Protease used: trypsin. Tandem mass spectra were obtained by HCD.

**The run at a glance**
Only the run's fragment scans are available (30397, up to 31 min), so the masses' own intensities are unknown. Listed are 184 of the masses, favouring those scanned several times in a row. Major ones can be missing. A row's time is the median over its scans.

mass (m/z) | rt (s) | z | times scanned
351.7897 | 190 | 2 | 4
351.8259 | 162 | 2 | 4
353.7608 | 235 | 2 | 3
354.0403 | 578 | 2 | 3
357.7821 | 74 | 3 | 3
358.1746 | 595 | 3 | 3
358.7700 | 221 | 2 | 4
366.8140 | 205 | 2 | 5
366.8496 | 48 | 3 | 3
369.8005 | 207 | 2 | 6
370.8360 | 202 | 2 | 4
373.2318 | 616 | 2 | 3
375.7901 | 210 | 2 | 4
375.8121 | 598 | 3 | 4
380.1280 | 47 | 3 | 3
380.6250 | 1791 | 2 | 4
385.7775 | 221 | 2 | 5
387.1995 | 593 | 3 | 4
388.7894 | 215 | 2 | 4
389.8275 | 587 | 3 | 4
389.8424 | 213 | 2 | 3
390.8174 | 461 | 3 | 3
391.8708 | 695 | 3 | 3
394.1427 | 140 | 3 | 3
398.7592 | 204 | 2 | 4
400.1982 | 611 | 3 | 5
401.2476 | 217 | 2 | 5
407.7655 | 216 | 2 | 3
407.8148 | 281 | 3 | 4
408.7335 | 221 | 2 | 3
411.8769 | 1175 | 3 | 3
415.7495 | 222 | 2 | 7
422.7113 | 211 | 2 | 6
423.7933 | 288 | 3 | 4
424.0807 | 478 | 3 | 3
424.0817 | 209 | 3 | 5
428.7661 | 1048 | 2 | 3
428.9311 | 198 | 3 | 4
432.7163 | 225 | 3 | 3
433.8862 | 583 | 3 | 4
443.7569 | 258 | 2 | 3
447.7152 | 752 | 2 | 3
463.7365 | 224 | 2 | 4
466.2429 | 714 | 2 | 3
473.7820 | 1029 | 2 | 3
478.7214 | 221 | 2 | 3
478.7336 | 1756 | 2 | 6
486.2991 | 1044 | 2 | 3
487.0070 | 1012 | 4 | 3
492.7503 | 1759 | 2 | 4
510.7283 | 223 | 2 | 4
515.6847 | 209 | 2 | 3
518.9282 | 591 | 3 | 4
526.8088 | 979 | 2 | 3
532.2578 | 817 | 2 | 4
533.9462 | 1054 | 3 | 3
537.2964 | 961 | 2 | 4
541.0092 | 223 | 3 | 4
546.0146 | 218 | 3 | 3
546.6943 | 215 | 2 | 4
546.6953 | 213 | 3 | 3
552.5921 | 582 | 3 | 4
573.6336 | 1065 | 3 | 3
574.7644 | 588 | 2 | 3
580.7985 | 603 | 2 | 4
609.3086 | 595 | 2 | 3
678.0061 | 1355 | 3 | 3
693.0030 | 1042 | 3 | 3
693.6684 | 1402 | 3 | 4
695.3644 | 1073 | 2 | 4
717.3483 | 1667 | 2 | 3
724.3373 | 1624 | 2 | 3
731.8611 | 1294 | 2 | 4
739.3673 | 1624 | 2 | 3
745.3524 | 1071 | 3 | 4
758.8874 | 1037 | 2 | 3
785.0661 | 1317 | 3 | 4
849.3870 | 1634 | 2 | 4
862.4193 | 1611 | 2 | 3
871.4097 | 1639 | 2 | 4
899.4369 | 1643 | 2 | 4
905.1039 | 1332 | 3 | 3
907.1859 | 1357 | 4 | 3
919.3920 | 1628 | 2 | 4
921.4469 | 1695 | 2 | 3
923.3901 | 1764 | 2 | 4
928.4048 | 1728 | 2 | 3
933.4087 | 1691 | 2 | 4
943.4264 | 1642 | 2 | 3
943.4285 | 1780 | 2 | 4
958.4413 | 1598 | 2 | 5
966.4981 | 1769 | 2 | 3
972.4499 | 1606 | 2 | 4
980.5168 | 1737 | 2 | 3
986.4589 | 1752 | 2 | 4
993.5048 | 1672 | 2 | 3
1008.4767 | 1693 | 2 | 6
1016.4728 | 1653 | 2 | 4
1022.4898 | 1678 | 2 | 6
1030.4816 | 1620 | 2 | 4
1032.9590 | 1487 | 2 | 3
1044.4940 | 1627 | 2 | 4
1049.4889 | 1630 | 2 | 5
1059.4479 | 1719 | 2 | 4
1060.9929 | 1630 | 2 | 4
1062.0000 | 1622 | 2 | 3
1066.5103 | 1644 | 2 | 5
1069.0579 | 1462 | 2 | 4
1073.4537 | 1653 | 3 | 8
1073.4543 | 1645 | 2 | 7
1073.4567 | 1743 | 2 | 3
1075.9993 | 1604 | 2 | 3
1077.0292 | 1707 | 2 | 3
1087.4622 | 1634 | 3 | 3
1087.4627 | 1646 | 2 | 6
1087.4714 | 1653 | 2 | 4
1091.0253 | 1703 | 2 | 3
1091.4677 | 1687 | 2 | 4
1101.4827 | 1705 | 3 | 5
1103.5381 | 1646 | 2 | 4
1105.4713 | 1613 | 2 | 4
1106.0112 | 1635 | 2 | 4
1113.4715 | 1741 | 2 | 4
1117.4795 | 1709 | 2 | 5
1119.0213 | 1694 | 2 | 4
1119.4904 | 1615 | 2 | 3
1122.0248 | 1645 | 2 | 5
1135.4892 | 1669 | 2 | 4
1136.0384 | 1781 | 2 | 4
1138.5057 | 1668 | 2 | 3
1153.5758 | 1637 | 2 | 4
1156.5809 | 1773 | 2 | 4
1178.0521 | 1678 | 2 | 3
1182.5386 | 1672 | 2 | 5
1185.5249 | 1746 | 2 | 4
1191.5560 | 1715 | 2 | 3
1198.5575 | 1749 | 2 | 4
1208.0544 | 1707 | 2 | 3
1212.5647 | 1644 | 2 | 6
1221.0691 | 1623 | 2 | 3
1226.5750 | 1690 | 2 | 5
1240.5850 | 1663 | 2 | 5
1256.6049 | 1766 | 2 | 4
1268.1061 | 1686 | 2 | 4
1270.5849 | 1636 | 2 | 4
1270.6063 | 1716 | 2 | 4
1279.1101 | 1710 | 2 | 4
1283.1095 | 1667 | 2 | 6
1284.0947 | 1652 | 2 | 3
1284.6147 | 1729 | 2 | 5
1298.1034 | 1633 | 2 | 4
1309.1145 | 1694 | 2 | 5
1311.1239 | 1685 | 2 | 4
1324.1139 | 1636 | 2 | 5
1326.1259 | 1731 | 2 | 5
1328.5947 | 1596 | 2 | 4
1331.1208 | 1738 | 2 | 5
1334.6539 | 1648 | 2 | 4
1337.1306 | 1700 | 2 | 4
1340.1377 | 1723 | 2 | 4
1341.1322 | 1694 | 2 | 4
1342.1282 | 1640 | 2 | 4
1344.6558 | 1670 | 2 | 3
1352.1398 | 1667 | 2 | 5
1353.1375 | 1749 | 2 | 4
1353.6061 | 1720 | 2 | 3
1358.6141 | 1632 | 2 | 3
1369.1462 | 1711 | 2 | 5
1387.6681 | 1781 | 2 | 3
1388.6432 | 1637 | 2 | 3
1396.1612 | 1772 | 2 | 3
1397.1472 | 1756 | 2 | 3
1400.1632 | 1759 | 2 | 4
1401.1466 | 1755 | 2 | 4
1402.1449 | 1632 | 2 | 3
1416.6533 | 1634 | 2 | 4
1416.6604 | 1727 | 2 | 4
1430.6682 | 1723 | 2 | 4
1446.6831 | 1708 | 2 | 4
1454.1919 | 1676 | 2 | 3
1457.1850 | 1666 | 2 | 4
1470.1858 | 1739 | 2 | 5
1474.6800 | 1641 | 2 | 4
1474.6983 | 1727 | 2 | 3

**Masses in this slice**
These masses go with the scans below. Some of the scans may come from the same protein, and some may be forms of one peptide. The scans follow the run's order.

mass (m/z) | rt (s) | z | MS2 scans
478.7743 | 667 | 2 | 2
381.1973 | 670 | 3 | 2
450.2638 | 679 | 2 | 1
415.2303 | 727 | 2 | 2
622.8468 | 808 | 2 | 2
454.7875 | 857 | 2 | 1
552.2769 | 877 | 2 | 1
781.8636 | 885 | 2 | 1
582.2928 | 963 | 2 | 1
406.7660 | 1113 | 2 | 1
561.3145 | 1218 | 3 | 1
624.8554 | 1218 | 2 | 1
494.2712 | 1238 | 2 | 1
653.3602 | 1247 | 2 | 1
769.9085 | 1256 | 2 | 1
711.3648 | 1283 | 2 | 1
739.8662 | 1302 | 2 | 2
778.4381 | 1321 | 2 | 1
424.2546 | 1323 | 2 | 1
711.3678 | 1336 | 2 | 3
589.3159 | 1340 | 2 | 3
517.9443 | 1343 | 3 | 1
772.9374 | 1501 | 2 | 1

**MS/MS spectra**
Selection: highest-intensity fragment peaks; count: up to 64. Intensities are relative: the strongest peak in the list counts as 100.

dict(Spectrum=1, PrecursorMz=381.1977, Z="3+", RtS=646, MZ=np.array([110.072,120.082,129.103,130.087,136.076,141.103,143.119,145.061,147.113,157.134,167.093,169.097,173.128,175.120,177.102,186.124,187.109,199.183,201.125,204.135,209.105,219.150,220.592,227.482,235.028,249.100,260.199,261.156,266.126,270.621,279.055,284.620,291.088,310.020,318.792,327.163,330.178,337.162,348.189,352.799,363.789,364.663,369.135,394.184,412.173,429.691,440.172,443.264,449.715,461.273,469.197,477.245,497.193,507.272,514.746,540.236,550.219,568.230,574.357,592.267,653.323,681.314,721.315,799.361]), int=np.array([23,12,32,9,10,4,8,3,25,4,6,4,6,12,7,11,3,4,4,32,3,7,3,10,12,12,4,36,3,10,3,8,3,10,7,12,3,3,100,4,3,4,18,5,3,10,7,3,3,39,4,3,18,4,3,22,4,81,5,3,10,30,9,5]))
ID: (+43.01)-MGHAGAIISGGK - 0.90
Peak annotations: Imm-H at 110.072, y1-H2O+ at 129.103, y1-NH3+ at 130.087, internal-SG at 145.061, y1+ at 147.113, internal-IS-CO at 173.128, y2-H2O+ at 186.124, y2-NH3+ at 187.109, internal-IS at 201.125, y2+ at 204.135, internal-HA at 209.105, b4++ at 220.592, b5++ at 249.100, y3+ at 261.156, internal-GHA at 266.126, b6++ at 284.620, y4-H2O+ at 330.178, internal-HAGA at 337.162, y4+ at 348.189, b3+ at 369.135, a4+ at 412.173, b4+ at 440.172, y5-H2O+ at 443.264, y5+ at 461.273, a5+ at 469.197, b5+ at 497.193, a6+ at 540.236, b6-H2O+ at 550.219, b6+ at 568.230, y6+ at 574.357, a7+ at 653.323, b7+ at 681.314

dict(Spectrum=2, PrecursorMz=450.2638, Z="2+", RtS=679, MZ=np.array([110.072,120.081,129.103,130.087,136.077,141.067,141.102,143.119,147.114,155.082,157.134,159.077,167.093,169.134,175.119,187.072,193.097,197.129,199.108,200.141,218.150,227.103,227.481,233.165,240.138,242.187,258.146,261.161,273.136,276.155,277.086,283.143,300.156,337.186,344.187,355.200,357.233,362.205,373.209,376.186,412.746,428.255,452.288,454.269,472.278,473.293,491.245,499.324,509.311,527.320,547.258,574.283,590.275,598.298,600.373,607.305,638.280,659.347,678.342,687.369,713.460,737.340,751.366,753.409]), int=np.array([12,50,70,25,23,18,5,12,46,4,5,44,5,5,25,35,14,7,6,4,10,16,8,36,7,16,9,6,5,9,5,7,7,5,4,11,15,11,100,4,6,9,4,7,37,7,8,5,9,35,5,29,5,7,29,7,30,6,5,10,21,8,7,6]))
ID: GEIKVPEK - 0.99
Peak annotations: y1-H2O+ at 129.103, y1-NH3+ at 130.087, y1+ at 147.114, a2+ at 159.077, internal-VP-CO at 169.134, b2+ at 187.072, internal-VP at 197.129, internal-PE-CO at 199.108, internal-PE at 227.103, internal-IK at 242.187, y2-H2O+ at 258.146, y2+ at 276.155, b3+ at 300.156, y3-H2O+ at 355.200, y6++ at 357.233, y3+ at 373.209, y7-H2O++ at 412.746, b4+ at 428.255, y4-H2O+ at 454.269, y4+ at 472.278, a5+ at 499.324, b5-H2O+ at 509.311, b5+ at 527.320, y5+ at 600.373, y6+ at 713.460, b7+ at 753.409

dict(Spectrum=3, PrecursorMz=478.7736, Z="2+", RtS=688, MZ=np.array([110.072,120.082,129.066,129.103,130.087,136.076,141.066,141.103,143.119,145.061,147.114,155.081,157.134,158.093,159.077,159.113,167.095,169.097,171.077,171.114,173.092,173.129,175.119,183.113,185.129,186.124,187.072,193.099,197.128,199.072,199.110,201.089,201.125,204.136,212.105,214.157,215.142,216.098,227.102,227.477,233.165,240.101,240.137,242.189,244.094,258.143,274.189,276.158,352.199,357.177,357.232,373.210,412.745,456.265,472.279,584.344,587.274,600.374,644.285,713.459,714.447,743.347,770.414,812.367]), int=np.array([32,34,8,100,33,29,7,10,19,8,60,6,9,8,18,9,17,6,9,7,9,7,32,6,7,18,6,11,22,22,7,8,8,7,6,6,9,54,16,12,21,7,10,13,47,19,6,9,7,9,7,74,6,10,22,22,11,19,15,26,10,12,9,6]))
Compared with scan 2, this peptide measures about 57.02 Da heavier. The peaks in common include scan 2's y1+, y2+, y3+, y4+, y5+, y6+ and y6++. Shifted by that mass: scan 2's b2+ to 244.094, b3+ to 357.177, b5+ to 584.344.
ID: (+57.02)-GEIKVPEK - 0.60; or GE(+57.02)IKVPEK - 0.10; or something else - 0.30
The fragments leave the site open.
Peak annotations for the leading candidate: y1-H2O+ at 129.103, y1-NH3+ at 130.087, y1+ at 147.114, a2+ at 216.098, b2+ at 244.094, y2-H2O+ at 258.143, y2+ at 276.158, b3+ at 357.177, y6++ at 357.232, y3+ at 373.210, y7-H2O++ at 412.745, y4+ at 472.279, b5+ at 584.344, y5+ at 600.374, y6+ at 713.459

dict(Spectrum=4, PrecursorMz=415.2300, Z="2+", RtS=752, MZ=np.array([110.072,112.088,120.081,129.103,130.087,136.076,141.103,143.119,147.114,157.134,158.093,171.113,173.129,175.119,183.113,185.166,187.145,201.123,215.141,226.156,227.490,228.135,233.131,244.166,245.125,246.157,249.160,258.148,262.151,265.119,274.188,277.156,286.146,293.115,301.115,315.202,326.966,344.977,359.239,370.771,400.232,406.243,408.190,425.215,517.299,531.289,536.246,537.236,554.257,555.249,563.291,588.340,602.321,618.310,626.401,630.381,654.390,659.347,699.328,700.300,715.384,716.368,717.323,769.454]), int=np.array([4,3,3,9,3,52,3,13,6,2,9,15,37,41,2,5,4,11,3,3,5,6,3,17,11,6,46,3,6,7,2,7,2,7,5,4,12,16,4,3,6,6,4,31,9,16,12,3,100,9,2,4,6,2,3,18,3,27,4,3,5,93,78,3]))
ID: LGGAD(+57.02)IAR - 0.90
Peak annotations: Imm-R-NH3 at 112.088, a2+ at 143.119, y1-NH3+ at 158.093, b2+ at 171.113, y1+ at 175.119, b3+ at 228.135, y2+ at 246.157, internal-GAD(+57.02) at 301.115, y3+ at 359.239, y4+ at 531.289, y5+ at 602.321, y6+ at 659.347, y7+ at 716.368

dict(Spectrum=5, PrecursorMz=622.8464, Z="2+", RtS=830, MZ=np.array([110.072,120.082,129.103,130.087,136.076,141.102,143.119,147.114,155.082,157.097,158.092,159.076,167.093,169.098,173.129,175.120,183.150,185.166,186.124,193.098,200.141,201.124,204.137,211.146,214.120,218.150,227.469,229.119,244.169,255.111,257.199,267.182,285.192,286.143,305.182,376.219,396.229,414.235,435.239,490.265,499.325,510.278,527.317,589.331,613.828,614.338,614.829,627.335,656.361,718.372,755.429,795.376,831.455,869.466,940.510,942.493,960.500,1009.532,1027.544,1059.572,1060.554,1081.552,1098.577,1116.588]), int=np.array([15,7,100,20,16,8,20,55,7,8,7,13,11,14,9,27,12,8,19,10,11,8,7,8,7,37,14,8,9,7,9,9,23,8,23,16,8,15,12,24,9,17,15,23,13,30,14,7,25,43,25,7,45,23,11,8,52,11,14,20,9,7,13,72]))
ID: KGVEIEVNASAK - 0.99
Peak annotations: y1-H2O+ at 129.103, y1-NH3+ at 130.087, y1+ at 147.114, internal-GV at 157.097, internal-AS at 159.076, b2-NH3+ at 169.098, b2+ at 186.124, y2-H2O+ at 200.141, y2-NH3+ at 201.124, internal-VN at 214.120, y2+ at 218.150, internal-VE at 229.119, a3+ at 257.199, b3-H2O+ at 267.182, b3+ at 285.192, y3+ at 305.182, y4+ at 376.219, b4+ at 414.235, b8++ at 435.239, y5+ at 490.265, a5+ at 499.325, b5+ at 527.317, y6+ at 589.331, p-NH3++ at 614.338, b6+ at 656.361, y7+ at 718.372, b7+ at 755.429, y8+ at 831.455, b8+ at 869.466, b9+ at 940.510, y9-H2O+ at 942.493, y9+ at 960.500, b10-H2O+ at 1009.532, b10+ at 1027.544, y10+ at 1059.572, b11-NH3+ at 1081.552, b11+ at 1098.577, y11+ at 1116.588

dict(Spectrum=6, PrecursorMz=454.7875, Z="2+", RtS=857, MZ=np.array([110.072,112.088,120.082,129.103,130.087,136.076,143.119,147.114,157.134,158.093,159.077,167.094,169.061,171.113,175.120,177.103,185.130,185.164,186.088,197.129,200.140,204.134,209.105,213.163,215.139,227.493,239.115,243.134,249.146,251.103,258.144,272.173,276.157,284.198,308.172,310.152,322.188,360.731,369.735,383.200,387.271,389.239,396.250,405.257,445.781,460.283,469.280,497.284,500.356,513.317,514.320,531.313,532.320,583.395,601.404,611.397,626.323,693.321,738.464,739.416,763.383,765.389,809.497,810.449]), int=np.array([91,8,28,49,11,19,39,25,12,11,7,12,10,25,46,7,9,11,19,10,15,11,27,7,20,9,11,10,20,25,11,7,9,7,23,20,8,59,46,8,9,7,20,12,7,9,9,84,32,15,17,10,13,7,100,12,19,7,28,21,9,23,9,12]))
ID: VAHTLVLR - 0.99
Peak annotations: Imm-H at 110.072, Imm-R-NH3 at 112.088, a2+ at 143.119, y1-NH3+ at 158.093, b2+ at 171.113, y1+ at 175.120, internal-TL-H2O at 197.129, internal-AH at 209.105, internal-TL at 215.139, internal-HT at 239.115, b3+ at 308.172, internal-AHT at 310.152, y6-H2O++ at 360.731, y6++ at 369.735, y3+ at 387.271, y7-H2O++ at 396.250, y7++ at 405.257, p-H2O++ at 445.781, y4+ at 500.356, y5-H2O+ at 583.395, y5+ at 601.404, y6+ at 738.464, y7+ at 809.497

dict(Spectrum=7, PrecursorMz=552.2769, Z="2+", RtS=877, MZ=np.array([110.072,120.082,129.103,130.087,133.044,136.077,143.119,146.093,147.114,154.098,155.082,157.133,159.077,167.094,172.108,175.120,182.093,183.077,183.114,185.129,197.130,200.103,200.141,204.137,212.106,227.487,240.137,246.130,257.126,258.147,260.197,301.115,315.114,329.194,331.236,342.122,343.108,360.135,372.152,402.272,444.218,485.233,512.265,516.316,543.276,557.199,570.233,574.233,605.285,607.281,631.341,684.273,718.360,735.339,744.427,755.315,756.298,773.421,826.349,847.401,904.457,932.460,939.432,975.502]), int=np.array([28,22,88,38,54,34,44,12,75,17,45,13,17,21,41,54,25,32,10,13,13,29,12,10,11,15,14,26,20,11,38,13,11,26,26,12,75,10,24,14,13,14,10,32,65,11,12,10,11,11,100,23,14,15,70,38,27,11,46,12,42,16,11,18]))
ID: QAC(+57.02)LDNAALK - 0.99
Peak annotations: y1-H2O+ at 129.103, y1-NH3+ at 130.087, Imm-C(cam) at 133.044, y1+ at 147.114, internal-AL-CO at 157.133, a2+ at 172.108, b2-H2O+ at 182.093, b2-NH3+ at 183.077, internal-AL at 185.129, b2+ at 200.103, internal-NAA at 257.126, y2+ at 260.197, internal-DNA at 301.115, y3+ at 331.236, b3-H2O+ at 342.122, b3-NH3+ at 343.108, b3+ at 360.135, internal-DNAA at 372.152, y4+ at 402.272, y8-NH3++ at 444.218, y5+ at 516.316, p-H2O++ at 543.276, b5-H2O+ at 570.233, y6+ at 631.341, b6-H2O+ at 684.273, y7+ at 744.427, b7-H2O+ at 755.315, b7-NH3+ at 756.298, b8-H2O+ at 826.349, y8+ at 904.457, b9-H2O+ at 939.432, y9+ at 975.502

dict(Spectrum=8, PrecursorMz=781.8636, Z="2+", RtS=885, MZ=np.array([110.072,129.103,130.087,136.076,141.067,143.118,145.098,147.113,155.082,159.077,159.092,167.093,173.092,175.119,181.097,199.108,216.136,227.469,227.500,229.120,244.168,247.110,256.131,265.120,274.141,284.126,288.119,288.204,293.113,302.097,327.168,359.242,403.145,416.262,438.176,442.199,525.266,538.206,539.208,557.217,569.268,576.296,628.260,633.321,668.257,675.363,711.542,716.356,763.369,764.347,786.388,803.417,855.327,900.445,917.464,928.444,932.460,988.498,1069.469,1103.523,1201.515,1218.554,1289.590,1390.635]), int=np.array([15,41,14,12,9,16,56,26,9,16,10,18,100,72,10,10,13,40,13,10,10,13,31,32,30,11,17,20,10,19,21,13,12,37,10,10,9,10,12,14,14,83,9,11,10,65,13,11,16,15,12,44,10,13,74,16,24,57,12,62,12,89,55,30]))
ID: TATADDANQVC(+57.02)GAIR - 0.99
Peak annotations: a2+ at 145.098, b2-H2O+ at 155.082, b2+ at 173.092, y1+ at 175.119, b3-H2O+ at 256.131, b3+ at 274.141, internal-TAD at 288.119, y2+ at 288.204, internal-ADD at 302.097, b4-H2O+ at 327.168, y3+ at 359.242, internal-TADD at 403.145, y4+ at 416.262, b5-H2O+ at 442.199, b6-H2O+ at 557.217, y5+ at 576.296, b7-H2O+ at 628.260, y6+ at 675.363, y7-NH3+ at 786.388, y7+ at 803.417, y8-NH3+ at 900.445, y8+ at 917.464, y9+ at 988.498, y10+ at 1103.523, y11-NH3+ at 1201.515, y11+ at 1218.554, y12+ at 1289.590, y13+ at 1390.635

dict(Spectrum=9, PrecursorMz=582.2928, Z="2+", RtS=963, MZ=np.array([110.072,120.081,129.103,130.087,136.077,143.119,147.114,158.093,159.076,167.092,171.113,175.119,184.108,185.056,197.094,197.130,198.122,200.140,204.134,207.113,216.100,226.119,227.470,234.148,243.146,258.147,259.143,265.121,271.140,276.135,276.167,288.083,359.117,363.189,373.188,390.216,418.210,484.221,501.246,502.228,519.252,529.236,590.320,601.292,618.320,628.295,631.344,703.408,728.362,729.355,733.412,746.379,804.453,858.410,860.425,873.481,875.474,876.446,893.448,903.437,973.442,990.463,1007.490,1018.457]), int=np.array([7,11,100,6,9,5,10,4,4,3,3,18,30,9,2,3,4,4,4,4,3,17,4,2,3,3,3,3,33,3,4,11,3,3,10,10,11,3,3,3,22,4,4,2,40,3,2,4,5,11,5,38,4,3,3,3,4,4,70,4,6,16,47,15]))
ID: (+57.02)-VNFQVENTR - 0.90
Peak annotations: Imm-F at 120.081, a1+ at 129.103, y1-NH3+ at 158.093, y1+ at 175.119, internal-NT at 216.100, a2+ at 243.146, y2-NH3+ at 259.143, b2+ at 271.140, internal-FQ at 276.135, y2+ at 276.167, y3-NH3+ at 373.188, b3+ at 418.210, y4-H2O+ at 501.246, y4-NH3+ at 502.228, y4+ at 519.252, b4-NH3+ at 529.236, y5-NH3+ at 601.292, y5+ at 618.320, y6-H2O+ at 728.362, y6-NH3+ at 729.355, y6+ at 746.379, y7+ at 893.448, y8-NH3+ at 990.463, y8+ at 1007.490

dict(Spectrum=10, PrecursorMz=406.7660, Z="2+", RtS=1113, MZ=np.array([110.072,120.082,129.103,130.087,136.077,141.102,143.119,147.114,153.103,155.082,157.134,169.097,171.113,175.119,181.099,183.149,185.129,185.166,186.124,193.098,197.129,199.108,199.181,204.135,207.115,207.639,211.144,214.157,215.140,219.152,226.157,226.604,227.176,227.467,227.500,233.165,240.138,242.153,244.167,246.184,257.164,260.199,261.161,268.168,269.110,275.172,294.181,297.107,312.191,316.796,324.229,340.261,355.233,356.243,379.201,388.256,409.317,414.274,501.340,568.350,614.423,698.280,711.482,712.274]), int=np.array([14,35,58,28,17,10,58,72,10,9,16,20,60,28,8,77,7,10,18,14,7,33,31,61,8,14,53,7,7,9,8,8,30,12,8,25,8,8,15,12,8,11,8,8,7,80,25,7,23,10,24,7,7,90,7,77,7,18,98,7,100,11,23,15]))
ID: TPLIIAGK - 0.99
Peak annotations: y1-H2O+ at 129.103, y1-NH3+ at 130.087, y1+ at 147.114, internal-IA-CO at 157.134, a2+ at 171.113, b2-H2O+ at 181.099, internal-PL-CO at 183.149, internal-IA at 185.129, y2-H2O+ at 186.124, b2+ at 199.108, internal-LI-CO at 199.181, y2+ at 204.135, internal-PL at 211.144, internal-LI at 227.176, y3-H2O+ at 257.164, y3+ at 275.172, b3-H2O+ at 294.181, b3+ at 312.191, internal-PLI at 324.229, internal-LII at 340.261, internal-IIAG at 355.233, y7++ at 356.243, y4+ at 388.256, y5+ at 501.340, y6+ at 614.423, y7+ at 711.482

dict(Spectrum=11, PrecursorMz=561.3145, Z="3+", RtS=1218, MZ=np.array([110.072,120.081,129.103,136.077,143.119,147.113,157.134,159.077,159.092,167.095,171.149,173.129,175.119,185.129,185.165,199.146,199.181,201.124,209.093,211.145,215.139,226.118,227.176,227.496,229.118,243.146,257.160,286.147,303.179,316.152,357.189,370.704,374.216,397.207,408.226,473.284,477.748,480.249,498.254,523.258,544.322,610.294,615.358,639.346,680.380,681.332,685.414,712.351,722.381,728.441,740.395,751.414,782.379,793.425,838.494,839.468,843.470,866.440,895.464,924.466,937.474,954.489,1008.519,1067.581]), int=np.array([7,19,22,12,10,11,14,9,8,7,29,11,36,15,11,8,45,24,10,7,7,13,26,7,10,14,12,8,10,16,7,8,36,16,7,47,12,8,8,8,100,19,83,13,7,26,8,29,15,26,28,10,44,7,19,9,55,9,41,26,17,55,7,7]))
ID: NKPLADTVDLAAVAQR - 0.99
Peak annotations: internal-LA-CO at 157.134, internal-TV-CO at 173.129, y1+ at 175.119, internal-LA at 185.129, internal-TV at 201.124, internal-PL at 211.145, b2-NH3+ at 226.118, internal-DL at 229.118, b2+ at 243.146, y2-NH3+ at 286.147, y2+ at 303.179, internal-DTV at 316.152, y3-NH3+ at 357.189, b7++ at 370.704, y3+ at 374.216, internal-PLAD at 397.207, y4+ at 473.284, b9++ at 477.748, internal-PLADT at 498.254, y5+ at 544.322, y6+ at 615.358, b6+ at 639.346, b7-H2O+ at 722.381, y7+ at 728.441, b7+ at 740.395, b8+ at 839.468, y8+ at 843.470, b9-NH3+ at 937.474, b9+ at 954.489, b10+ at 1067.581

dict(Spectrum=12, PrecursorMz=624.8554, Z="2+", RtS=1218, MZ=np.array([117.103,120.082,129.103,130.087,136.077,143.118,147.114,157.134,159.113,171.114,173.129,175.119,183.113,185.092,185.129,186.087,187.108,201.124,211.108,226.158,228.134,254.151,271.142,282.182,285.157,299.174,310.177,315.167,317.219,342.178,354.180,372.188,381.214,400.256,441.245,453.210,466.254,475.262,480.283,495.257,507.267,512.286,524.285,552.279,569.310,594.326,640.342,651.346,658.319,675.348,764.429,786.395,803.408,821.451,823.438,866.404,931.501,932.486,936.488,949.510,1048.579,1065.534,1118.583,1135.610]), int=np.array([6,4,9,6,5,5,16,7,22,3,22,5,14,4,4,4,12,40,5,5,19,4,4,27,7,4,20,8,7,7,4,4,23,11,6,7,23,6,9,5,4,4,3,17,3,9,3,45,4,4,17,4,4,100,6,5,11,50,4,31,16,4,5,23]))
ID: ISVQGLGNVAYK - 0.99
Peak annotations: y1-H2O+ at 129.103, y1-NH3+ at 130.087, Imm-Y at 136.077, internal-GL-CO at 143.118, y1+ at 147.114, internal-SV-CO at 159.113, internal-GL at 171.114, a2+ at 173.129, b2-H2O+ at 183.113, internal-QG at 186.087, internal-SV at 187.108, b2+ at 201.124, internal-VQ at 228.134, internal-GNV at 271.142, b3-H2O+ at 282.182, internal-VQG at 285.157, internal-QGL at 299.174, y2+ at 310.177, internal-SVQ at 315.167, internal-GLGN at 342.178, internal-SVQG at 372.188, y3+ at 381.214, y9++ at 475.262, y4+ at 480.283, y5+ at 594.326, y6+ at 651.346, y7+ at 764.429, y8+ at 821.451, y9-NH3+ at 932.486, y9+ at 949.510, y10+ at 1048.579, y11-NH3+ at 1118.583, y11+ at 1135.610

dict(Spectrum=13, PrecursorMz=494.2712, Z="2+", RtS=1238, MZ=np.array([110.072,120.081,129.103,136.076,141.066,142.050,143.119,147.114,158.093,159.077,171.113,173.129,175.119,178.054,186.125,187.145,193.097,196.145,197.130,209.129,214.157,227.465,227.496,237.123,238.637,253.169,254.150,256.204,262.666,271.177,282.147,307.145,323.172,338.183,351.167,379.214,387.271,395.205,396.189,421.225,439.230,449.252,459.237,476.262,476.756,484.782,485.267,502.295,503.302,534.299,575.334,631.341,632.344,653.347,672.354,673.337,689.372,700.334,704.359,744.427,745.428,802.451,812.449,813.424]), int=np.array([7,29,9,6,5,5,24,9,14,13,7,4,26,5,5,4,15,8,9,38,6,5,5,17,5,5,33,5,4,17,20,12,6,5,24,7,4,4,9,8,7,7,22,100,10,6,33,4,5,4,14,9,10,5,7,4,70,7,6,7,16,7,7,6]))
ID: (+57.02)-QINVPGFR - 0.80; or something else - 0.20
Peak annotations: Imm-F at 120.081, a1+ at 158.093, y1+ at 175.119, internal-VP at 197.130, y4++ at 238.637, internal-VPG at 254.150, a2+ at 271.177, b2-NH3+ at 282.147, y3+ at 379.214, b3-H2O+ at 395.205, b3-NH3+ at 396.189, y4-NH3+ at 459.237, y4+ at 476.262, p-H2O++ at 485.267, y5+ at 575.334, y6-NH3+ at 672.354, y6+ at 689.372, y7+ at 802.451, b7+ at 813.424

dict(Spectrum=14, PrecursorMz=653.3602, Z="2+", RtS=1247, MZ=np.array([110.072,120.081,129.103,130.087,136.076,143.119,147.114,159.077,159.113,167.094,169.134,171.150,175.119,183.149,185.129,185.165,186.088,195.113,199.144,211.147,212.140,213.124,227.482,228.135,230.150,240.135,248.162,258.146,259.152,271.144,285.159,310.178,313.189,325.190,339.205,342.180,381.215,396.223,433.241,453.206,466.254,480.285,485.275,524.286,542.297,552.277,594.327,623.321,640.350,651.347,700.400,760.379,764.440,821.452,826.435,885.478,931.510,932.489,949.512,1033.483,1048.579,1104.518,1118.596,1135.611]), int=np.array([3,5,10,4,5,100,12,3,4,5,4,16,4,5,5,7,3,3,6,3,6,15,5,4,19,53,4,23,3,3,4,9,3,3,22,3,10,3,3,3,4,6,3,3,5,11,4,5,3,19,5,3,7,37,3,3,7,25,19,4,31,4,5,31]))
Against scan 12, the neutral mass is about 57.01 Da heavier. Shared peaks include scan 12's y4+, y5+, y6+, y7+, y8+, y9+, y10+ and y11+.
ID: (+57.02)-ISVQGLGNVAYK - 0.85; or something else - 0.15
Peak annotations: y1-H2O+ at 129.103, y1-NH3+ at 130.087, Imm-Y at 136.076, a1+ at 143.119, y1+ at 147.114, internal-QG at 186.088, internal-VQ at 228.135, a2+ at 230.150, b2-H2O+ at 240.135, b2+ at 258.146, internal-VQG at 285.159, y2+ at 310.178, b3-H2O+ at 339.205, internal-GLGN at 342.180, y3+ at 381.215, y4+ at 480.285, b4+ at 485.275, b5-H2O+ at 524.286, b5+ at 542.297, y5+ at 594.327, y6+ at 651.347, y7+ at 764.440, y8+ at 821.452, b8+ at 826.435, y9-NH3+ at 932.489, y9+ at 949.512, y10+ at 1048.579, y11-NH3+ at 1118.596, y11+ at 1135.611

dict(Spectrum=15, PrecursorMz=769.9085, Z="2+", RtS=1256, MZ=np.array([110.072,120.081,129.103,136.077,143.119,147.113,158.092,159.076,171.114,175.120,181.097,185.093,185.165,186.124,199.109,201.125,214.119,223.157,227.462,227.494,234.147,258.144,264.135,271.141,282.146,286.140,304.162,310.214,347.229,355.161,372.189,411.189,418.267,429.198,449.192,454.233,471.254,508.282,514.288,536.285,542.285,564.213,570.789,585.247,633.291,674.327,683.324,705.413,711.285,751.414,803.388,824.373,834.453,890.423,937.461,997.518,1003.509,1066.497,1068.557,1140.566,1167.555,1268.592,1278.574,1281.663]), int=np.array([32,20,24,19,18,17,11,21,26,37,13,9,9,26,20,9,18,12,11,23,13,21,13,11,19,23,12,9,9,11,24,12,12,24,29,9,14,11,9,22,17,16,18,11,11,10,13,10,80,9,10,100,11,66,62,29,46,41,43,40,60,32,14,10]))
ID: TGVNVAYETSVALSK - 0.99
Peak annotations: y1-H2O+ at 129.103, Imm-Y at 136.077, y1+ at 147.113, b2+ at 159.076, y2+ at 234.147, b3+ at 258.144, internal-GVN at 271.141, y3+ at 347.229, b4-NH3+ at 355.161, b4+ at 372.189, y4+ at 418.267, b5-NH3+ at 454.233, b5+ at 471.254, b6+ at 542.285, y7+ at 705.413, y8+ at 834.453, y9+ at 997.518, y10+ at 1068.557, y12+ at 1281.663
Likely also present: SSPTTEIIFDNC(+57.02)R, 2+, precursor 770.36. Ions: y1+ at 175.120, y3+ at 449.192, y5+ at 711.285, y6+ at 824.373, y7+ at 937.461, y8+ at 1066.497, y10+ at 1268.592

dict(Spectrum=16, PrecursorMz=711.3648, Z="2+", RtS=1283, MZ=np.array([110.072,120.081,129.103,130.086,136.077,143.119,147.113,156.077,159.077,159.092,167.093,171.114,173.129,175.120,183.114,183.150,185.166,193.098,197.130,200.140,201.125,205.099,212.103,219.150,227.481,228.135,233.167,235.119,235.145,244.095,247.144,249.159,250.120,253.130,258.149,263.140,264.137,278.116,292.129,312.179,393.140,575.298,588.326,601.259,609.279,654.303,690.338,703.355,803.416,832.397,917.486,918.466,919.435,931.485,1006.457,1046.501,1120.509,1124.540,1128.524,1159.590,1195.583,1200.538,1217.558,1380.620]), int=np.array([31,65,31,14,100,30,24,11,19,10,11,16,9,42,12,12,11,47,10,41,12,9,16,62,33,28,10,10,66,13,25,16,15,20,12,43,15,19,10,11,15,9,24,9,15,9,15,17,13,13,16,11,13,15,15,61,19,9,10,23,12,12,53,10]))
ID: VYLDGALDEVEAK - 0.99
Peak annotations: y1-H2O+ at 129.103, y1-NH3+ at 130.086, Imm-Y at 136.077, y1+ at 147.113, y2-H2O+ at 200.140, y2-NH3+ at 201.125, a2+ at 235.145, internal-DGA at 244.095, b2+ at 263.140, y5+ at 575.298, y6+ at 690.338, y7+ at 803.416, y9+ at 931.485, y10+ at 1046.501, y11+ at 1159.590

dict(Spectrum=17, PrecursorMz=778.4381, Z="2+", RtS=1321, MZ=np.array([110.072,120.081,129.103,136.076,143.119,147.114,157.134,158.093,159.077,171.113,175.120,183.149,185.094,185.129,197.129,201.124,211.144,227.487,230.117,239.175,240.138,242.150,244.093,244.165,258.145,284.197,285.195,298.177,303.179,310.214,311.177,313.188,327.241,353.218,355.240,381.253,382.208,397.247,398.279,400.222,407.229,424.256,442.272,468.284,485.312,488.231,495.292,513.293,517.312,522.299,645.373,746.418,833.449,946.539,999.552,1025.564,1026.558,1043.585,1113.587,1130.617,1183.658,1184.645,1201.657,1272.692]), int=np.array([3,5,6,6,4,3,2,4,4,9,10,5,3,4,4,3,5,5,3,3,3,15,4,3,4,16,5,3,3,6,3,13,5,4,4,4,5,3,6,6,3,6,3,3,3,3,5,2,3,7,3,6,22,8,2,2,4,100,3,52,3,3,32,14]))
ID: LGLAASPISTQTLQR - 0.99
Peak annotations: a2+ at 143.119, internal-LA-CO at 157.134, y1-NH3+ at 158.093, internal-AS at 159.077, b2+ at 171.113, y1+ at 175.120, internal-PI-CO at 183.149, internal-SP at 185.094, internal-LA at 185.129, internal-IS at 201.124, internal-PI at 211.144, internal-LQ at 242.150, b3+ at 284.197, internal-SPI at 298.177, y2+ at 303.179, internal-GLAA at 313.188, a4+ at 327.241, b4+ at 355.240, b6-H2O+ at 495.292, y4+ at 517.312, y9++ at 522.299, y5+ at 645.373, y6+ at 746.418, y7+ at 833.449, y8+ at 946.539, y9-H2O+ at 1025.564, y9-NH3+ at 1026.558, y9+ at 1043.585, y10-NH3+ at 1113.587, y10+ at 1130.617, y11-H2O+ at 1183.658, y11-NH3+ at 1184.645, y11+ at 1201.657, y12+ at 1272.692

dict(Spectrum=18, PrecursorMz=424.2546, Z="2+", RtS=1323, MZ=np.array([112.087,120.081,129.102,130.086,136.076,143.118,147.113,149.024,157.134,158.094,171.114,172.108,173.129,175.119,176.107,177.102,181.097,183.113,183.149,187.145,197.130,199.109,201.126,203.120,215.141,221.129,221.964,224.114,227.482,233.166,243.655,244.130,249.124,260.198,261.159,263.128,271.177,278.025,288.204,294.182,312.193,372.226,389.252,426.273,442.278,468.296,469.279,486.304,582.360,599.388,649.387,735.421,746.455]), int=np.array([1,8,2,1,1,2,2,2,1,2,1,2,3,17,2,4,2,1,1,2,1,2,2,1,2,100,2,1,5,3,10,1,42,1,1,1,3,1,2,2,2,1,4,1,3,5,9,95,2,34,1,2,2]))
ID: TFIPTLR - 0.95
Peak annotations: Imm-R-NH3 at 112.087, Imm-F at 120.081, y1-NH3+ at 158.094, internal-PT-CO at 171.114, y1+ at 175.119, internal-PT-H2O at 181.097, internal-TL-CO at 187.145, internal-TL-H2O at 197.130, internal-PT at 199.109, internal-TL at 215.141, a2+ at 221.129, internal-FI-CO at 233.166, y4++ at 243.655, b2+ at 249.124, internal-FI at 261.159, y2-NH3+ at 271.177, y2+ at 288.204, internal-IPT-H2O at 294.182, internal-IPT at 312.193, y3-NH3+ at 372.226, y3+ at 389.252, y4-H2O+ at 468.296, y4-NH3+ at 469.279, y4+ at 486.304, y5-NH3+ at 582.360, y5+ at 599.388, y6+ at 746.455

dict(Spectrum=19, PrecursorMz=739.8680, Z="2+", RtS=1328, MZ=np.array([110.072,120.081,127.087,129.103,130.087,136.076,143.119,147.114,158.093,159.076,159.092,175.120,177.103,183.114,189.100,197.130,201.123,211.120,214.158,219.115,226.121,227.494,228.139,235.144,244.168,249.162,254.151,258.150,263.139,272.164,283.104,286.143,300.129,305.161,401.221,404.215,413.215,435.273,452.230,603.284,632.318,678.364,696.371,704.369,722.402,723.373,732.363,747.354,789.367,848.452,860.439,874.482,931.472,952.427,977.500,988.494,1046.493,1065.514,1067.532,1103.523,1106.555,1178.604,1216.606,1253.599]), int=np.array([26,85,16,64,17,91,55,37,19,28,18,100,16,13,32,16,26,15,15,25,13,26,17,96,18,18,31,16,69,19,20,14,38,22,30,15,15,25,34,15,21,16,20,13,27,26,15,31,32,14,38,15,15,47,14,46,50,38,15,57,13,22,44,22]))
Against scan 16, this peptide measures about 57.01 Da heavier. The peaks in common include scan 16's b2+ and y1+. Moved by the same mass: that scan's y5+ to 632.318, y6+ to 747.354, y7+ to 860.439, y9+ to 988.494, y10+ to 1103.523.
ID: VYLDGALDEVE(+57.02)AK - 0.70; or something else - 0.30
Peak annotations: y1-H2O+ at 129.103, y1-NH3+ at 130.087, Imm-Y at 136.076, y1+ at 147.114, y2-NH3+ at 201.123, a2+ at 235.144, b2+ at 263.139, y3+ at 404.215, y5+ at 632.318, y6+ at 747.354, y7+ at 860.439, y8+ at 931.472, y9+ at 988.494, y10+ at 1103.523, y11+ at 1216.606

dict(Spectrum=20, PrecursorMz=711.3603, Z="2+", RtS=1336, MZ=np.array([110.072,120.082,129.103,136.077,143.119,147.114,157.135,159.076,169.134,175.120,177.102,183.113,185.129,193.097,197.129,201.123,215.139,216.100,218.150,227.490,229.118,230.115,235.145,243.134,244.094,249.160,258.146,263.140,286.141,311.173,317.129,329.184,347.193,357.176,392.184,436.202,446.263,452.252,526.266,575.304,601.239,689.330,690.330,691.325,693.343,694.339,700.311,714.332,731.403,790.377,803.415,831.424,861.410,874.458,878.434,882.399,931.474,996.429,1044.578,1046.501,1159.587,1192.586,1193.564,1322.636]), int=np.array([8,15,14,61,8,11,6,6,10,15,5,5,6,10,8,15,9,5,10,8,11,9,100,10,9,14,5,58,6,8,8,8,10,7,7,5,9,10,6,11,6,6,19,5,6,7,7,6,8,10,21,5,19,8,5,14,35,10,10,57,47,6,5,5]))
Same precursor as scan 16. Shared peaks include that scan's b2+, y1+, y5+, y6+, y7+, y9+, y10+ and y11+.
ID: VYLDGALDEVEAK - 0.99
Peak annotations: y1-H2O+ at 129.103, Imm-Y at 136.077, y1+ at 147.114, internal-AL-CO at 157.135, internal-AL at 185.129, y2-NH3+ at 201.123, y2+ at 218.150, internal-LD at 229.118, a2+ at 235.145, internal-DGA at 244.094, b2+ at 263.140, internal-LDG at 286.141, y3-H2O+ at 329.184, y3+ at 347.193, internal-LDGA at 357.176, internal-YLD at 392.184, y4+ at 446.263, y5+ at 575.304, y6+ at 690.330, y7+ at 803.415, y8+ at 874.458, y9+ at 931.474, y10+ at 1046.501, y11+ at 1159.587

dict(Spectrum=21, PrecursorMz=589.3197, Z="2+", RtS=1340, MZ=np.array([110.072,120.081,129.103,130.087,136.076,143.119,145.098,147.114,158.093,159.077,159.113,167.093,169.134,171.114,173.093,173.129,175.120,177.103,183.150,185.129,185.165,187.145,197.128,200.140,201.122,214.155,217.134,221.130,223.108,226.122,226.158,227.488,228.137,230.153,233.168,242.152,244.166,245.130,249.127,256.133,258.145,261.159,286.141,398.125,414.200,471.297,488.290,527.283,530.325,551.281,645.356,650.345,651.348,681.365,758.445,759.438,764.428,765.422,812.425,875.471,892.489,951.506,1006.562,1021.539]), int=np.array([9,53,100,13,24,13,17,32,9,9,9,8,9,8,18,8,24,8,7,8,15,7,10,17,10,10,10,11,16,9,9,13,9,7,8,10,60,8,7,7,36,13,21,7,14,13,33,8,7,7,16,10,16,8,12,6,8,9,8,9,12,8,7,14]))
ID: (+43.01)-IEQLYPFPK - 0.90
Peak annotations: Imm-F at 120.081, a1+ at 129.103, y1-NH3+ at 130.087, Imm-Y at 136.076, y1+ at 147.114, internal-QL-CO at 214.155, internal-PF-CO at 217.134, y2-H2O+ at 226.158, internal-QL at 242.152, y2+ at 244.166, internal-PF at 245.130, a2+ at 258.145, b2+ at 286.141, b3+ at 414.200, y4+ at 488.290, b4+ at 527.283, y5+ at 651.348, y6+ at 764.428, y7-NH3+ at 875.471, y7+ at 892.489, y8+ at 1021.539

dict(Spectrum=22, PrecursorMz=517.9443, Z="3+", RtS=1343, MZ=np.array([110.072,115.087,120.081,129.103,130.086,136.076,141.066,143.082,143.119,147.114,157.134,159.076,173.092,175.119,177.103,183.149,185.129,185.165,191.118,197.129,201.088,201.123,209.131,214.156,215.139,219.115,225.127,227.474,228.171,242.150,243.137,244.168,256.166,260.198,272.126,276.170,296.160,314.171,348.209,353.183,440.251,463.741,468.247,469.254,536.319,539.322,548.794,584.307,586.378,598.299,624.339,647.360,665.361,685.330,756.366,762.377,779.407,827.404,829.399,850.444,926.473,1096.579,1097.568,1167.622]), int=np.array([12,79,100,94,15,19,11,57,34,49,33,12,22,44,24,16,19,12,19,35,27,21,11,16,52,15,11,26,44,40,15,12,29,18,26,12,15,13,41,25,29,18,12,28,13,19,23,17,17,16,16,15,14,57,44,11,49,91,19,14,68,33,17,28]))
ID: AAELAGLFNENFKK - 0.99
Peak annotations: a2+ at 115.087, Imm-F at 120.081, y1-H2O+ at 129.103, y1-NH3+ at 130.086, b2+ at 143.082, y1+ at 147.114, internal-LAG at 242.150, b3+ at 272.126, internal-AEL-H2O at 296.160, internal-AEL at 314.171, y7++ at 463.741, y4+ at 536.319, y9++ at 548.794, y10++ at 584.307, y5-H2O+ at 647.360, y5+ at 665.361, y6-NH3+ at 762.377, y6+ at 779.407, y7+ at 926.473, y9+ at 1096.579, y10+ at 1167.622

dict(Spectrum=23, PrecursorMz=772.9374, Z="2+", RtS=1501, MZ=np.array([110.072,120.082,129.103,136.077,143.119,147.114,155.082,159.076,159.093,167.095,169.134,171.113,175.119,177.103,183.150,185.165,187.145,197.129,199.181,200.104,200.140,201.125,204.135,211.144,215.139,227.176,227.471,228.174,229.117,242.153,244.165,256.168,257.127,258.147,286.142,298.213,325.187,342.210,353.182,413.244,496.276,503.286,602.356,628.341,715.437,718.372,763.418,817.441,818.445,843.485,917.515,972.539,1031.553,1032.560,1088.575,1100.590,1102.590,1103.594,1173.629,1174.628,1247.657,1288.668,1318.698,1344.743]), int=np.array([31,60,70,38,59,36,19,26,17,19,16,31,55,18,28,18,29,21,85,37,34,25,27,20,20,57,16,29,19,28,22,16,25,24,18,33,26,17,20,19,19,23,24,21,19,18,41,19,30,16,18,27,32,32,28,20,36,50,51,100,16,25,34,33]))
ID: IIAFQEQIVAEVGK - 0.99
Peak annotations: Imm-F at 120.082, y1-H2O+ at 129.103, y1+ at 147.114, a2+ at 199.181, y2+ at 204.135, b2+ at 227.176, internal-EVG at 286.142, b3+ at 298.213, y8-H2O++ at 413.244, y5+ at 503.286, y6+ at 602.356, y7+ at 715.437, y8+ at 843.485, y9+ at 972.539, y10+ at 1100.590, y11+ at 1247.657, y12+ at 1318.698

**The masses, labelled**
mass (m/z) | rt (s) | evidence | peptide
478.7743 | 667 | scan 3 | (+57.02)-GEIKVPEK (uncertain)
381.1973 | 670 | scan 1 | (+43.01)-MGHAGAIISGGK
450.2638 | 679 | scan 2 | GEIKVPEK
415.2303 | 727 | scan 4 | LGGAD(+57.02)IAR
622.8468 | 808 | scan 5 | KGVEIEVNASAK
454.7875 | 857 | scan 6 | VAHTLVLR
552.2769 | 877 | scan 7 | QAC(+57.02)LDNAALK
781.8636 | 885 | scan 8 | TATADDANQVC(+57.02)GAIR
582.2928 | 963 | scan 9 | (+57.02)-VNFQVENTR
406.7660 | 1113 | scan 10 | TPLIIAGK
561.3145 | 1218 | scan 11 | NKPLADTVDLAAVAQR
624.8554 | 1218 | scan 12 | ISVQGLGNVAYK
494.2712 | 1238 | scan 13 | (+57.02)-QINVPGFR (uncertain)
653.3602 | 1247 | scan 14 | (+57.02)-ISVQGLGNVAYK
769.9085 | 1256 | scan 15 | TGVNVAYETSVALSK
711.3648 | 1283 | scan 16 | VYLDGALDEVEAK
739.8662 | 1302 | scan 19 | VYLDGALDEVE(+57.02)AK (uncertain)
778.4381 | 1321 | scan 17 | LGLAASPISTQTLQR
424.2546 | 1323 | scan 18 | TFIPTLR
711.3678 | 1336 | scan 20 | VYLDGALDEVEAK
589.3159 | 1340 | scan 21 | (+43.01)-IEQLYPFPK
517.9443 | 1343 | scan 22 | AAELAGLFNENFKK
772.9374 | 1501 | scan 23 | IIAFQEQIVAEVGK